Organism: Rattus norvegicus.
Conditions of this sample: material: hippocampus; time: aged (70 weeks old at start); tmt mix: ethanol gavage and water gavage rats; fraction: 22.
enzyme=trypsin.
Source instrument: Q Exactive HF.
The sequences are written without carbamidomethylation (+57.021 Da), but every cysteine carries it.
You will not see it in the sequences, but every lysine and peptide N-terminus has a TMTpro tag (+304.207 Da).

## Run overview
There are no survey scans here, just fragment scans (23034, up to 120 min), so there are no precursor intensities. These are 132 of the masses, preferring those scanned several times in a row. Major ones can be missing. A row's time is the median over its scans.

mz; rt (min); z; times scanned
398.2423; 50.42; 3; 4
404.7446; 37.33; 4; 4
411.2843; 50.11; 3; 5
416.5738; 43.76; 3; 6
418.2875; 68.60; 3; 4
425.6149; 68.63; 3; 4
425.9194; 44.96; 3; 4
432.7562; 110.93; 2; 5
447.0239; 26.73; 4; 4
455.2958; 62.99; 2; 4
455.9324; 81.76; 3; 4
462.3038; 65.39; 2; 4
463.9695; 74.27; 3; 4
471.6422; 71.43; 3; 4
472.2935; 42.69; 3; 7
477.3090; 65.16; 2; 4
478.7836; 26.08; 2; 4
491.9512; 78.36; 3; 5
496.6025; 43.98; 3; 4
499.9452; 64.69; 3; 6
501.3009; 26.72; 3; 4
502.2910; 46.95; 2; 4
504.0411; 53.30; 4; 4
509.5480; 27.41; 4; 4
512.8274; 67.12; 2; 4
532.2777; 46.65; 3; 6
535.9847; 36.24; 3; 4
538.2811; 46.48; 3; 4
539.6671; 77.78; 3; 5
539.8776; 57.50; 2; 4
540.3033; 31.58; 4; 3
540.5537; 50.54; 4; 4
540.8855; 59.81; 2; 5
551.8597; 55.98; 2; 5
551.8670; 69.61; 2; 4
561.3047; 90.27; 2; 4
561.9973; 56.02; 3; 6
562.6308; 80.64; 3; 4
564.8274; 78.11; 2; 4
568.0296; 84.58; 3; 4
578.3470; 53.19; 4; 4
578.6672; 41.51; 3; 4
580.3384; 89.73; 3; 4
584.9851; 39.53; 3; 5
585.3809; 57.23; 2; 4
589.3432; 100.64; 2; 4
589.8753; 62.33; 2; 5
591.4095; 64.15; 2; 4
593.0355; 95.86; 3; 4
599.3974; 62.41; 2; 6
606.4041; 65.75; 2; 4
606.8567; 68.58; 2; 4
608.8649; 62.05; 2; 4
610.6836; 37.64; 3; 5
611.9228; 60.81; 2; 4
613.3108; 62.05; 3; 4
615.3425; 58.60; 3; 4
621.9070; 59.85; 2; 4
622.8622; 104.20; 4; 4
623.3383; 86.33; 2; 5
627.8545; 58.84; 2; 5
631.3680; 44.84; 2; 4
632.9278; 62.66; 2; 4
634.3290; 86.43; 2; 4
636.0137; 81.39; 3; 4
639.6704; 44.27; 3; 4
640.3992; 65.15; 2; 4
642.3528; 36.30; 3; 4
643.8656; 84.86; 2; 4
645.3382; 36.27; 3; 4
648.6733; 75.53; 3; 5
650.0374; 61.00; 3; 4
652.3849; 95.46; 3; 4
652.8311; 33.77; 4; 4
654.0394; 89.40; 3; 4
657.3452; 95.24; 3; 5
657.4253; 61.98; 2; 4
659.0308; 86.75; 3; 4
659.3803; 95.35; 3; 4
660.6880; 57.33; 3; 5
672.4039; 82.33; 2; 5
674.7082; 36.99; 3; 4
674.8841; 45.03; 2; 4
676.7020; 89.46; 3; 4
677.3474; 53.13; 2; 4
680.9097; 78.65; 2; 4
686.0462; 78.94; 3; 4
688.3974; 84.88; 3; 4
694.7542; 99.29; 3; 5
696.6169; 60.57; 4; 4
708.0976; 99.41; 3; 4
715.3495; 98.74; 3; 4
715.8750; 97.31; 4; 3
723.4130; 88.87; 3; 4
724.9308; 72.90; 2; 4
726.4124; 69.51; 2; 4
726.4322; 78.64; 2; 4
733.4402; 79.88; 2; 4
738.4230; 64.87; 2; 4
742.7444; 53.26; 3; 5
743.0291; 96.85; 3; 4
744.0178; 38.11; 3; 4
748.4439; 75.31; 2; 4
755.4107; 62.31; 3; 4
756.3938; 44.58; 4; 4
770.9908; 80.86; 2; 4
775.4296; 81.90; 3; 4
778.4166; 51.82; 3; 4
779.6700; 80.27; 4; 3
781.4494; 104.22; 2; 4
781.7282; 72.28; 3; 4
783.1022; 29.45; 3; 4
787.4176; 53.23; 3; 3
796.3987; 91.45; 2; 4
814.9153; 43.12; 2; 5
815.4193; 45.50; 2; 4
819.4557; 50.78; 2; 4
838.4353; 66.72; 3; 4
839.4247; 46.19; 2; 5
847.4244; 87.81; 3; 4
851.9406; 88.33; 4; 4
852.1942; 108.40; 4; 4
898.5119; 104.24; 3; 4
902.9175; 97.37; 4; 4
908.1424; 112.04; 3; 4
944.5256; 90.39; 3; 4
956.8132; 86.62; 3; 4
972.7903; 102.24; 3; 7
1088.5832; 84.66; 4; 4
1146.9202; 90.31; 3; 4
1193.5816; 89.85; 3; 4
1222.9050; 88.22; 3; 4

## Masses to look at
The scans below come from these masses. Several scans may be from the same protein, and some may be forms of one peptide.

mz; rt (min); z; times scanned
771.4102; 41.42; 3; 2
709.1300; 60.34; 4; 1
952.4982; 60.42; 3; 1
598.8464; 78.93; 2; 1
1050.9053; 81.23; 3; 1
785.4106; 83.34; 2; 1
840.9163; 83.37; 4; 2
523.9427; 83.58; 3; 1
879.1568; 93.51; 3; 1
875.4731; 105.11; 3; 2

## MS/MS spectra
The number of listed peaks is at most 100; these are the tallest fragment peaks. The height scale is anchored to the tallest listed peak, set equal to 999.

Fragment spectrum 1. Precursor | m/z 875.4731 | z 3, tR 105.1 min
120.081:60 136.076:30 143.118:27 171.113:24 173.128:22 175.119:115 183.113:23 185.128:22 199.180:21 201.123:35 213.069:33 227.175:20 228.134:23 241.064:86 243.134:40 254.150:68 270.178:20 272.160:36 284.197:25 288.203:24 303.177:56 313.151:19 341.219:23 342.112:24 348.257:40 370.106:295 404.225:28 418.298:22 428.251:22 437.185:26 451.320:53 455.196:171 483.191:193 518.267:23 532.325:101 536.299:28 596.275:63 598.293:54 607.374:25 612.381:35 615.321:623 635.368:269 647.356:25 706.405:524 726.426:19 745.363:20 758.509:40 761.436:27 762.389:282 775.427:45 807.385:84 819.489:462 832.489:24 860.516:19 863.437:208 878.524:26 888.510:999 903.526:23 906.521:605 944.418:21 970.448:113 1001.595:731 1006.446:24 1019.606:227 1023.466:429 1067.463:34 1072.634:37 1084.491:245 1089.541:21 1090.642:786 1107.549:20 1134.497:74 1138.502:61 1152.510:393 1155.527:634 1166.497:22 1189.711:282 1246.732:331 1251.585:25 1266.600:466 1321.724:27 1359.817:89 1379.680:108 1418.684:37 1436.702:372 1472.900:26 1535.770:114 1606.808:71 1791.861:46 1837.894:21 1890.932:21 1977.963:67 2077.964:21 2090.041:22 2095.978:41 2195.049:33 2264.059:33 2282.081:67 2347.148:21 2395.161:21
ID: SSGVALSIAVGLLECTFPNTGAR
Reliability: 0.99
Source protein: Protein transport protein SEC23 (Sec23a, F7F6X6)
Fragment ions: [(175.119, "y1"), (303.177, "y3"), (404.225, "y4"), (518.267, "y5"), (615.321, "y6"), (762.389, "y7"), (863.437, "y8"), (1023.466, "y9"), (1152.510, "y10"), (536.299, "b3"), (635.368, "b4"), (706.405, "b5"), (819.489, "b6"), (906.521, "b7"), (1019.606, "b8"), (1090.642, "b9"), (1189.711, "b10"), (1246.732, "b11"), (1359.817, "b12"), (1472.900, "b13"), (598.293, "y6-NH3"), (745.363, "y7-NH3"), (1006.446, "y9-NH3"), (1134.497, "y10-H2O"), (1418.684, "y13-NH3"), (888.510, "b7-H2O"), (1001.595, "b8-H2O"), (1072.634, "b9-H2O"), (607.374, "a4"), (878.524, "a7"), (143.118, "int(VA-CO)"), (171.113, "int(VA)"), (173.128, "int(LS-CO)"), (183.113, "int(LS-H2O)"), (185.128, "int(AL)"), (199.180, "int(LL-CO)"), (201.123, "int(LS)"), (227.175, "int(LL)"), (228.134, "int(GVA)"), (243.134, "int(LE)"), (254.150, "int(ALS-H2O)"), (272.160, "int(ALS)"), (284.197, "int(VAL)"), (313.151, "int(PNT)"), (341.219, "int(GVAL)"), (120.081, "immonium F")]

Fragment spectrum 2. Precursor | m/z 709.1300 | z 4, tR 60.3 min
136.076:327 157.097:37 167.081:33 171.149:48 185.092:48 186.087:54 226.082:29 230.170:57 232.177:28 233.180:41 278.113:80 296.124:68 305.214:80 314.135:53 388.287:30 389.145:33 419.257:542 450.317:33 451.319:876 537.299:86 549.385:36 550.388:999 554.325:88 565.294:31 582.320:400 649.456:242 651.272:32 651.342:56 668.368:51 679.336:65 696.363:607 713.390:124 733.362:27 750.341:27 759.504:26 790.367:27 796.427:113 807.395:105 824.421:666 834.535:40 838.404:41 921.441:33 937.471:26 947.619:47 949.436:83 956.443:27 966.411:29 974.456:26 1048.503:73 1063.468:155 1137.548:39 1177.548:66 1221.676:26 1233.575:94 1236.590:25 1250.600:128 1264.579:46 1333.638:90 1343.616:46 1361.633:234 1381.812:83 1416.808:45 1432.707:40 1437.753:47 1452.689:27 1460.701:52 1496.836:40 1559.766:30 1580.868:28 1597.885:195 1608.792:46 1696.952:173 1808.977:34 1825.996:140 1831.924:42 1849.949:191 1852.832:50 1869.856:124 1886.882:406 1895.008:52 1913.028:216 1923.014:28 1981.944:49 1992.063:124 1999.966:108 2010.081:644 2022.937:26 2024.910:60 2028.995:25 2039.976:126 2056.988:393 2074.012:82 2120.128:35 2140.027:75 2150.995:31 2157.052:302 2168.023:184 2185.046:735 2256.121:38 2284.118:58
ID: NYNQPSEVTDRYDLGQVVK
Reliability: 0.99
Source protein: CaM kinase-like vesicle-associated protein (Camkv, Q63092)
Fragment ions: [(451.319, "y1"), (550.388, "y2"), (649.456, "y3"), (834.535, "y5"), (947.619, "y6"), (1381.812, "y9"), (1496.836, "y10"), (1597.885, "y11"), (1696.952, "y12"), (1825.996, "y13"), (1913.028, "y14"), (2010.081, "y15"), (713.390, "y16³⁺"), (419.257, "b1"), (582.320, "b2"), (696.363, "b3"), (824.421, "b4"), (1137.548, "b7"), (1452.689, "b10"), (1608.792, "b11"), (1886.882, "b13"), (1999.966, "b14"), (2056.988, "b15"), (2185.046, "b16"), (2284.118, "b17"), (759.504, "y4-H2O"), (1580.868, "y11-NH3"), (1808.977, "y13-NH3"), (1895.008, "y14-H2O"), (1992.063, "y15-H2O"), (2120.128, "y16-H2O"), (565.294, "b2-NH3"), (679.336, "b3-NH3"), (807.395, "b4-NH3"), (1869.856, "b13-NH3"), (1981.944, "b14-H2O"), (2039.976, "b15-NH3"), (2168.023, "b16-NH3"), (554.325, "a2"), (668.368, "a3"), (796.427, "a4"), (2028.995, "a15"), (2157.052, "a16"), (2256.121, "a17"), (157.097, "int(PS-CO)"), (167.081, "int(PS-H2O)"), (185.092, "int(PS)"), (186.087, "int(GQ)"), (278.113, "int(YN)"), (296.124, "int(PSE-H2O)"), (314.135, "int(PSE)"), (136.076, "immonium Y"), (305.214, "whole tag")]

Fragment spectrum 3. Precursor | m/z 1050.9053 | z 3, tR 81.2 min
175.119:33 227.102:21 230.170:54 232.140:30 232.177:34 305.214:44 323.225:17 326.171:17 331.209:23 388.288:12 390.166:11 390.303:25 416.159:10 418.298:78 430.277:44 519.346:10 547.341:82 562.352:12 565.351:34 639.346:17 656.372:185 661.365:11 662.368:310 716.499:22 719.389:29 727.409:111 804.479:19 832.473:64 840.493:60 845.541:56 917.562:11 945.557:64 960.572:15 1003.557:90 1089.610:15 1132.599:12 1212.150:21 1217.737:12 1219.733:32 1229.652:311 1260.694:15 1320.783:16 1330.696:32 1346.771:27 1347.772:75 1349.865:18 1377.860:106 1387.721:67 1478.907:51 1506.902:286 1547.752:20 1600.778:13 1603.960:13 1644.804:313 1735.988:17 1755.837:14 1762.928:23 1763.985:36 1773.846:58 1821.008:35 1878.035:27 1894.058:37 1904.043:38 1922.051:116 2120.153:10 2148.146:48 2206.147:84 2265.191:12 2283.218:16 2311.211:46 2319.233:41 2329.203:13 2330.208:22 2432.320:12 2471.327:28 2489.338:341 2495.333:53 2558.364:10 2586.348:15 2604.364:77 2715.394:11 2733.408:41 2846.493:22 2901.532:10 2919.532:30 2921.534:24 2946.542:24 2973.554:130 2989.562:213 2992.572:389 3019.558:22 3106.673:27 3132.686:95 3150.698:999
ID: LEN[Deamidated]GLIKEPCGTPEYLAPEVVGR
Reliability: 0.99
Source protein: CaM kinase-like vesicle-associated protein (Camkv, Q63092)
Fragment ions: [(175.119, "y1"), (232.140, "y2"), (331.209, "y3"), (430.277, "y4"), (656.372, "y6"), (727.409, "y7"), (840.493, "y8"), (1003.557, "y9"), (1132.599, "y10"), (1229.652, "y11"), (1330.696, "y12"), (1387.721, "y13"), (1547.752, "y14"), (1644.804, "y15"), (1773.846, "y16"), (2206.147, "y17"), (2319.233, "y18"), (2432.320, "y19"), (2489.338, "y20"), (2604.364, "y21"), (2733.408, "y22"), (418.298, "b1"), (547.341, "b2"), (662.368, "b3"), (719.389, "b4"), (832.473, "b5"), (945.557, "b6"), (1377.860, "b7"), (1506.902, "b8"), (1603.960, "b9"), (1763.985, "b10"), (1821.008, "b11"), (1922.051, "b12"), (2148.146, "b14"), (2311.211, "b15"), (2495.333, "b17"), (639.346, "y6-NH3"), (1755.837, "y16-H2O"), (2471.327, "y20-H2O"), (2586.348, "y21-H2O"), (2715.394, "y22-H2O"), (1904.043, "b12-H2O"), (2901.532, "b21-H2O"), (390.303, "a1"), (519.346, "a2"), (804.479, "a5"), (917.562, "a6"), (1349.865, "a7"), (1478.907, "a8"), (1735.988, "a10"), (1894.058, "a12"), (2120.153, "a14"), (2283.218, "a15"), (3150.698, "p"), (227.102, "int(EP)"), (326.171, "int(PEV)"), (390.166, "int(PEY)"), (416.159, "int(PCGT)"), (562.352, "int(KE)"), (716.499, "int(GLIK)"), (305.214, "whole tag")]

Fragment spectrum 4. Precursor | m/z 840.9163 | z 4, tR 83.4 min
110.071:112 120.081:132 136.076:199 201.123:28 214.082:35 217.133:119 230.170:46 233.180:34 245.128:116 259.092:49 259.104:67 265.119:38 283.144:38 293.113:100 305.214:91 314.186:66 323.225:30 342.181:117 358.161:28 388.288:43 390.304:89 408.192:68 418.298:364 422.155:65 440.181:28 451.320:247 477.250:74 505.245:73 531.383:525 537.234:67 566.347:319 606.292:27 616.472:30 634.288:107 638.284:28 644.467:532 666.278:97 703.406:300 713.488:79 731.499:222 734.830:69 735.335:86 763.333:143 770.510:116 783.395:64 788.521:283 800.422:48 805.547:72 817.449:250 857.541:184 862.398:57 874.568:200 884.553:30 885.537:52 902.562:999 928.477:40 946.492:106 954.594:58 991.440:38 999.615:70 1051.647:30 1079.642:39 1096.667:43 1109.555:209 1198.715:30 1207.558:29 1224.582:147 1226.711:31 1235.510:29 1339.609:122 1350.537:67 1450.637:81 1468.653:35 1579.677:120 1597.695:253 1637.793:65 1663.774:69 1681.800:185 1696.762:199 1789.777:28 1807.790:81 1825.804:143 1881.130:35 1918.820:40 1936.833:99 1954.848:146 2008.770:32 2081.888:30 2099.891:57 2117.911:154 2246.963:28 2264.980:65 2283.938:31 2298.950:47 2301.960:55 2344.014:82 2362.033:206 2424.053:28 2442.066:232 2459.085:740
ID: ILLSGNPPFYEEVEEDDYENHDK
Reliability: 0.99
Source protein: CaM kinase-like vesicle-associated protein (Camkv, Q63092)
Fragment ions: [(451.320, "y1"), (566.347, "y2"), (703.406, "y3"), (817.449, "y4"), (946.492, "y5"), (1109.555, "y6"), (1224.582, "y7"), (1339.609, "y8"), (1468.653, "y9"), (734.830, "y9²⁺"), (1597.695, "y10"), (1696.762, "y11"), (1825.804, "y12"), (1954.848, "y13"), (2117.911, "y14"), (2264.980, "y15"), (2362.033, "y16"), (2459.085, "y17"), (418.298, "b1"), (531.383, "b2"), (644.467, "b3"), (731.499, "b4"), (788.521, "b5"), (902.562, "b6"), (999.615, "b7"), (1096.667, "b8"), (800.422, "y4-NH3"), (928.477, "y5-H2O"), (1207.558, "y7-NH3"), (1450.637, "y9-H2O"), (1579.677, "y10-H2O"), (1807.790, "y12-H2O"), (1936.833, "y13-H2O"), (2099.891, "y14-H2O"), (2246.963, "y15-H2O"), (2344.014, "y16-H2O"), (2442.066, "y17-NH3"), (713.488, "b4-H2O"), (770.510, "b5-H2O"), (884.553, "b6-H2O"), (885.537, "b6-NH3"), (1079.642, "b8-NH3"), (1226.711, "b9-NH3"), (390.304, "a1"), (616.472, "a3"), (874.568, "a6"), (201.123, "int(LS)"), (217.133, "int(PF-CO)"), (245.128, "int(PF)"), (259.092, "int(EE)"), (259.104, "int(SGN)"), (265.119, "int(YE-CO)"), (293.113, "int(YE)"), (342.181, "int(PPF)"), (358.161, "int(EEV)"), (408.192, "int(PFY)"), (422.155, "int(YEE)"), (440.181, "int(FYE)"), (505.245, "int(PPFY)"), (537.234, "int(PFYE)"), (634.288, "int(PPFYE)"), (666.278, "int(PFYEE)"), (763.333, "int(PPFYEE)"), (110.071, "immonium H"), (120.081, "immonium F"), (136.076, "immonium Y"), (305.214, "whole tag"), (735.335, "y9²⁺+i")]

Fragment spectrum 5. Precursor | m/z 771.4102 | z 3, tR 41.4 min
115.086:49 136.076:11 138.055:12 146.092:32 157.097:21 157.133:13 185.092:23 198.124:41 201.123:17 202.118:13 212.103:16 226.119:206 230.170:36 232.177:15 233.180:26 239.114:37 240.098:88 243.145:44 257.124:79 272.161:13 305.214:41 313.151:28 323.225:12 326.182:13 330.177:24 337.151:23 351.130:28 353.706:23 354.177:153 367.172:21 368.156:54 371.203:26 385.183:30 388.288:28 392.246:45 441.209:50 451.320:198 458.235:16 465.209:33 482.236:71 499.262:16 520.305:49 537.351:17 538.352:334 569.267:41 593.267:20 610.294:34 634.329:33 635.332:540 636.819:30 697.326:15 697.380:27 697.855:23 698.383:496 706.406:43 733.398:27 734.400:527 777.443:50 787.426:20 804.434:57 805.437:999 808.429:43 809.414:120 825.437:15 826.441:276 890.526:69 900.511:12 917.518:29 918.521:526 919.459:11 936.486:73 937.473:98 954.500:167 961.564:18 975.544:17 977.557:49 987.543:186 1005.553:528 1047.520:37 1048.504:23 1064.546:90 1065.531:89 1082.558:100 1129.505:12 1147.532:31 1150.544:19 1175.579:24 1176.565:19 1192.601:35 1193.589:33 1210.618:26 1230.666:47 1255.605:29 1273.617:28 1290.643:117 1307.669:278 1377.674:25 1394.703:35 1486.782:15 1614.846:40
ID: SQDVAISPQQQQCSK
Reliability: 0.99
Source protein: Enhancer of mRNA-decapping protein 3 (Edc3, F1M7Z1)
Fragment ions: [(451.320, "y1"), (538.352, "y2"), (698.383, "y3"), (826.441, "y4"), (954.500, "y5"), (1082.558, "y6"), (1210.618, "y7"), (1307.669, "y8"), (1394.703, "y9"), (697.855, "y9²⁺"), (392.246, "b1"), (520.305, "b2"), (635.332, "b3"), (734.400, "b4"), (805.437, "b5"), (918.521, "b6"), (1005.553, "b7"), (1230.666, "b9"), (1486.782, "b11"), (1614.846, "b12"), (808.429, "y4-H2O"), (809.414, "y4-NH3"), (936.486, "y5-H2O"), (937.473, "y5-NH3"), (1064.546, "y6-H2O"), (1065.531, "y6-NH3"), (1192.601, "y7-H2O"), (1193.589, "y7-NH3"), (1290.643, "y8-NH3"), (1377.674, "y9-NH3"), (787.426, "b5-H2O"), (900.511, "b6-H2O"), (987.543, "b7-H2O"), (706.406, "a4"), (777.443, "a5"), (890.526, "a6"), (977.557, "a7"), (157.097, "int(SP-CO)"), (185.092, "int(SP)"), (198.124, "int(PQ-CO)"), (201.123, "int(IS)"), (226.119, "int(PQ)"), (257.124, "int(QQ)"), (272.161, "int(AIS)"), (313.151, "int(SPQ)"), (354.177, "int(PQQ)"), (385.183, "int(QQQ)"), (441.209, "int(SPQQ)"), (482.236, "int(PQQQ)"), (610.294, "int(PQQQQ)"), (305.214, "whole tag")]

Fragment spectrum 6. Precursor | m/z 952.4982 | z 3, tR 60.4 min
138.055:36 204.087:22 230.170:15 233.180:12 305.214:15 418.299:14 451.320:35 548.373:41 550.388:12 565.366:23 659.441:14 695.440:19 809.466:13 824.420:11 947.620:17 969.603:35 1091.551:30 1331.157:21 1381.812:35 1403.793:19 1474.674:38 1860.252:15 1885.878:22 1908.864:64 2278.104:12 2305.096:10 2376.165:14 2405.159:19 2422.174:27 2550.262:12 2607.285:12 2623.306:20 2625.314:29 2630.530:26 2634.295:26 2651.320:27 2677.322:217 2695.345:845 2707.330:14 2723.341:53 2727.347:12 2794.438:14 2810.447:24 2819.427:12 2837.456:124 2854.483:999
ID: NYNQPSEVTDRYDLGQVVK with a sodium ion in place of a proton (+21.982 Da); the site is not settled
Reliability: 0.40
Could also be: other [0.60]
Source protein: CaM kinase-like vesicle-associated protein (Camkv, Q63092), if the peptide is right
Fragment ions: [(451.320, "y1"), (550.388, "y2"), (947.620, "y6"), (1381.812, "y9"), (824.420, "b4"), (1474.674, "b10"), (1908.864, "b13"), (2405.159, "b18"), (305.214, "whole tag")]

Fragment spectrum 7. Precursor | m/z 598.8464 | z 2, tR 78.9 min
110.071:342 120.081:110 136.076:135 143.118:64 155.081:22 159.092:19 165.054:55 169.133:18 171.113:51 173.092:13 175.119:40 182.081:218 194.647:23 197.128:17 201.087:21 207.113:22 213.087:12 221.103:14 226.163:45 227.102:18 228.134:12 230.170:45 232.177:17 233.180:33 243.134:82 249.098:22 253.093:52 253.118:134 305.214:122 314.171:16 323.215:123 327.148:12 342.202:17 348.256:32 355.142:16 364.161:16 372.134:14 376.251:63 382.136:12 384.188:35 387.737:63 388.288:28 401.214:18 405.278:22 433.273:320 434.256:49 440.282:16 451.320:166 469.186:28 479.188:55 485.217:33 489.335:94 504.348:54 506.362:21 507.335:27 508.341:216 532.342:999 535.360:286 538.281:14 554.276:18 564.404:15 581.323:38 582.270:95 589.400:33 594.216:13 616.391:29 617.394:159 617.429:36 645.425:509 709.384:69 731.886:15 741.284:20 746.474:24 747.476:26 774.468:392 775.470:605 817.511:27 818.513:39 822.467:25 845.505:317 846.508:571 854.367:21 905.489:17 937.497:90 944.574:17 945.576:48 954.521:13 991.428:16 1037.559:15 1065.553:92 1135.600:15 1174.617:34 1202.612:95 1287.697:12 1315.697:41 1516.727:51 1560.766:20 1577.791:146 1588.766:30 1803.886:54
ID: QVLEAVAY
Reliability: 0.99
Source protein: CaM kinase-like vesicle-associated protein (Camkv, Q63092)
Fragment ions: [(182.081, "y1"), (253.118, "y2"), (433.273, "b1"), (532.342, "b2"), (645.425, "b3"), (774.468, "b4"), (845.505, "b5"), (944.574, "b6"), (405.278, "a1"), (504.348, "a2"), (617.429, "a3"), (746.474, "a4"), (817.511, "a5"), (314.171, "int(LEA)"), (342.202, "int(VLE)"), (136.076, "immonium Y"), (305.214, "whole tag")]

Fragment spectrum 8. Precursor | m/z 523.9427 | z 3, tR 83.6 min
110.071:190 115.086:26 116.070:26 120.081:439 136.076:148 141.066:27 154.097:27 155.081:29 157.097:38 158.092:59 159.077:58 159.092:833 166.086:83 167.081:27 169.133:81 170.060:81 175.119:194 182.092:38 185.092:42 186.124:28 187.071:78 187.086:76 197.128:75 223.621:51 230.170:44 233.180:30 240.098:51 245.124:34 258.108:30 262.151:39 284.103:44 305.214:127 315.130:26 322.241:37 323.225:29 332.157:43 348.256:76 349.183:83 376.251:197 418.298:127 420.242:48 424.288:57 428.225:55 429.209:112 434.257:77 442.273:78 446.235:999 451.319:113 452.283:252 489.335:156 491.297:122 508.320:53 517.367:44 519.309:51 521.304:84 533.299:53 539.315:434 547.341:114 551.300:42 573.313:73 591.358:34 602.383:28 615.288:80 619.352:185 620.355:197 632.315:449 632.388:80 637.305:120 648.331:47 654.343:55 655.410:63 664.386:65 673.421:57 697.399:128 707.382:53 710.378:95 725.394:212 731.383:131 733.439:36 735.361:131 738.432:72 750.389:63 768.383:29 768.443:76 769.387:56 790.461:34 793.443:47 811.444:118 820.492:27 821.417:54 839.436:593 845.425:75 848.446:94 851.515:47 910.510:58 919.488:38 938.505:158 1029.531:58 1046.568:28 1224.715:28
ID: FSWNVWPSSR
Reliability: 0.99
Source protein: Protein transport protein SEC23 (Sec23a, F7F6X6)
Fragment ions: [(175.119, "y1"), (262.151, "y2"), (349.183, "y3"), (446.235, "y4"), (223.621, "y4²⁺"), (632.315, "y5"), (731.383, "y6"), (845.425, "y7"), (452.283, "b1"), (539.315, "b2"), (725.394, "b3"), (839.436, "b4"), (938.505, "b5"), (158.092, "y1-NH3"), (245.124, "y2-NH3"), (332.157, "y3-NH3"), (428.225, "y4-H2O"), (429.209, "y4-NH3"), (615.288, "y5-NH3"), (521.304, "b2-H2O"), (707.382, "b3-H2O"), (424.288, "a1"), (697.399, "a3"), (811.444, "a4"), (910.510, "a5"), (157.097, "int(PS-CO)"), (167.081, "int(PS-H2O)"), (185.092, "int(PS)"), (120.081, "immonium F"), (159.092, "immonium W"), (305.214, "whole tag")]

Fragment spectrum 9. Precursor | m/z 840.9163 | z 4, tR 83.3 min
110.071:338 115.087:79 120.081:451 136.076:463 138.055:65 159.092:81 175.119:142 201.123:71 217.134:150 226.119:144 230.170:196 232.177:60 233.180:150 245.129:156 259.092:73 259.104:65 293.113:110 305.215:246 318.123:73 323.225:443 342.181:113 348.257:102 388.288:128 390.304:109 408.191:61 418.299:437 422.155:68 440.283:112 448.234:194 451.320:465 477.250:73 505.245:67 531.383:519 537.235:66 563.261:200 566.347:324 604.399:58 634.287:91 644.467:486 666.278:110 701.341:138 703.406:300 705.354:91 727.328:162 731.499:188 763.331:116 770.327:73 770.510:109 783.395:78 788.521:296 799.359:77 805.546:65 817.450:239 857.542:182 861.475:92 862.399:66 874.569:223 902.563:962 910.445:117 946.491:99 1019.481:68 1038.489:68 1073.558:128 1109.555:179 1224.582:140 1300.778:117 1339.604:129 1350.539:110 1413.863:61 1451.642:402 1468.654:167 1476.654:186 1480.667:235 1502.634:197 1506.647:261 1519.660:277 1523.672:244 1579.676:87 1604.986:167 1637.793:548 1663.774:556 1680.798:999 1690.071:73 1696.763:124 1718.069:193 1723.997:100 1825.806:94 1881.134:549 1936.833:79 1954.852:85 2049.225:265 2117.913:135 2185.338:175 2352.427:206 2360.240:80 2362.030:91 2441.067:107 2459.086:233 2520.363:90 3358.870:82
Same precursor as scan 4 and at about the same time. Shared peaks include scan 4's y8, y9, y11, y12, y13, y14, y16 and y17.
ID: ILLSGNPPFYEEVEEDDYENHDK
Reliability: 0.99
Source protein: CaM kinase-like vesicle-associated protein (Camkv, Q63092)
Fragment ions: [(451.320, "y1"), (566.347, "y2"), (703.406, "y3"), (817.450, "y4"), (946.491, "y5"), (1109.555, "y6"), (1224.582, "y7"), (1339.604, "y8"), (1468.654, "y9"), (799.359, "y10²⁺"), (1696.763, "y11"), (1825.806, "y12"), (1954.852, "y13"), (2117.913, "y14"), (2362.030, "y16"), (2459.086, "y17"), (418.299, "b1"), (531.383, "b2"), (644.467, "b3"), (731.499, "b4"), (788.521, "b5"), (902.563, "b6"), (1579.676, "y10-H2O"), (1936.833, "y13-H2O"), (2441.067, "y17-H2O"), (770.510, "b5-H2O"), (390.304, "a1"), (874.569, "a6"), (201.123, "int(LS)"), (217.134, "int(PF-CO)"), (245.129, "int(PF)"), (259.092, "int(EE)"), (259.104, "int(SGN)"), (293.113, "int(YE)"), (342.181, "int(PPF)"), (408.191, "int(PFY)"), (422.155, "int(YEE)"), (505.245, "int(PPFY)"), (537.235, "int(PFYE)"), (634.287, "int(PPFYE)"), (666.278, "int(PFYEE)"), (763.331, "int(PPFYEE)"), (110.071, "immonium H"), (120.081, "immonium F"), (136.076, "immonium Y"), (305.215, "whole tag")]

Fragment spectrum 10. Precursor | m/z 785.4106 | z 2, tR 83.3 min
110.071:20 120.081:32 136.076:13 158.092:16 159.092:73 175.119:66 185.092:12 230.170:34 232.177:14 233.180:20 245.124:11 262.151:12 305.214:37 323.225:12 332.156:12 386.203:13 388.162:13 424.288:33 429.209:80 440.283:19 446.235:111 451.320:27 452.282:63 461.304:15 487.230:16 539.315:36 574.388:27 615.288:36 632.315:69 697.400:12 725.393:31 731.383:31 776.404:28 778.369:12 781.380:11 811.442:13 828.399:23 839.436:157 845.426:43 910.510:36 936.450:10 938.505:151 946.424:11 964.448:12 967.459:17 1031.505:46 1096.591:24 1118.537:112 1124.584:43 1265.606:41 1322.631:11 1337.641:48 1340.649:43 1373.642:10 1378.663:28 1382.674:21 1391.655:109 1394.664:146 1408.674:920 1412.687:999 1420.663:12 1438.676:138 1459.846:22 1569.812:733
Same neutral mass as scan 8, in a different charge state and at about the same time. Recurring here: scan 8's b4, b5, y1, y2, y4, y5, y6 and y7.
ID: FSWNVWPSSR
Reliability: 0.99
Source protein: Protein transport protein SEC23 (Sec23a, F7F6X6)
Fragment ions: [(175.119, "y1"), (262.151, "y2"), (446.235, "y4"), (632.315, "y5"), (731.383, "y6"), (845.426, "y7"), (1031.505, "y8"), (1118.537, "y9"), (452.282, "b1"), (539.315, "b2"), (725.393, "b3"), (839.436, "b4"), (938.505, "b5"), (1124.584, "b6"), (158.092, "y1-NH3"), (245.124, "y2-NH3"), (332.156, "y3-NH3"), (429.209, "y4-NH3"), (615.288, "y5-NH3"), (828.399, "y7-NH3"), (1378.663, "b9-NH3"), (424.288, "a1"), (697.400, "a3"), (811.442, "a4"), (910.510, "a5"), (1096.591, "a6"), (776.404, "p-H2O²⁺"), (1569.812, "p"), (388.162, "int(SWN)"), (487.230, "int(SWNV)"), (120.081, "immonium F"), (159.092, "immonium W"), (305.214, "whole tag")]

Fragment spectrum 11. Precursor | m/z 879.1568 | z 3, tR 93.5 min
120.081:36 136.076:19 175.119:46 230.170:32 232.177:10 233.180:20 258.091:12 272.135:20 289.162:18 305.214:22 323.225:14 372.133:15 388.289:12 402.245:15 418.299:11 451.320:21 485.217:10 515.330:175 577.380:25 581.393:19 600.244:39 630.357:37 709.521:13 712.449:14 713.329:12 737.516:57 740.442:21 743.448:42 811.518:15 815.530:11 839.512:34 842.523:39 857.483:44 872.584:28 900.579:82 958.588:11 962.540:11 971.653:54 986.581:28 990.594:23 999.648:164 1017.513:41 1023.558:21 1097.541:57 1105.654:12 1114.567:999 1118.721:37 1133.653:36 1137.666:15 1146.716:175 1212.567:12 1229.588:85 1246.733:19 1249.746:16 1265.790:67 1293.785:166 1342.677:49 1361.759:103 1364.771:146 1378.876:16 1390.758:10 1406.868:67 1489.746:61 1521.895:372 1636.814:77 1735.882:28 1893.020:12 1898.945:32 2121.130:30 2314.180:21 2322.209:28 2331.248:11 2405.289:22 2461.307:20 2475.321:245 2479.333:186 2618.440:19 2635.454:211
ID: KYVFFLDPCNLDLINR
Reliability: 0.99
Source protein: Choline transporter-like protein 1 (Slc44a1, Q8VII6)
Fragment ions: [(175.119, "y1"), (289.162, "y2"), (402.245, "y3"), (515.330, "y4"), (630.357, "y5"), (743.448, "y6"), (857.483, "y7"), (1017.513, "y8"), (1114.567, "y9"), (1229.588, "y10"), (1342.677, "y11"), (1489.746, "y12"), (1636.814, "y13"), (1735.882, "y14"), (1898.945, "y15"), (737.516, "b1"), (900.579, "b2"), (999.648, "b3"), (1146.716, "b4"), (1293.785, "b5"), (1406.868, "b6"), (1521.895, "b7"), (1893.020, "b10"), (2121.130, "b12"), (272.135, "y2-NH3"), (1097.541, "y9-NH3"), (1212.567, "y10-NH3"), (709.521, "a1"), (872.584, "a2"), (971.653, "a3"), (1118.721, "a4"), (1265.790, "a5"), (1378.876, "a6"), (2635.454, "p"), (258.091, "int(PC)"), (372.133, "int(PCN)"), (485.217, "int(PCNL)"), (600.244, "int(PCNLD)"), (713.329, "int(PCNLDL)"), (120.081, "immonium F"), (136.076, "immonium Y"), (305.214, "whole tag")]

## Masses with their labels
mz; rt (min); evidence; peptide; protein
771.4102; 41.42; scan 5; SQDVAISPQQQQCSK; Edc3
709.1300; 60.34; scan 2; NYNQPSEVTDRYDLGQVVK; Camkv
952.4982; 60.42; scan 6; NYNQPSEVTDRYDLGQVVK with a sodium ion in place of a proton (+21.982 Da) (unlocalised) (only a guess); Camkv, if the peptide is right
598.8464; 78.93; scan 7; QVLEAVAY; Camkv
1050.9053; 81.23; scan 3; LEN[Deamidated]GLIKEPCGTPEYLAPEVVGR; Camkv
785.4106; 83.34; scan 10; FSWNVWPSSR; Sec23a
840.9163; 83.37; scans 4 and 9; ILLSGNPPFYEEVEEDDYENHDK; Camkv
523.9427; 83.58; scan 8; FSWNVWPSSR; Sec23a
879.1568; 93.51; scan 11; KYVFFLDPCNLDLINR; Slc44a1
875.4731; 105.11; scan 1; SSGVALSIAVGLLECTFPNTGAR; Sec23a

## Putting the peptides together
- Scans 1, 8 and 10: 2 peptides of Protein transport protein SEC23 (Sec23a, F7F6X6). These scans cover residues 19-28 and 263-285 of its 765 residues.
- Scans 2, 3, 4, 7 and 9: 4 peptides of CaM kinase-like vesicle-associated protein (Camkv, Q63092). These scans cover residues 13-31, 128-135, 172-194 and 212-234 of its 504 residues. Scan 6 may belong here too.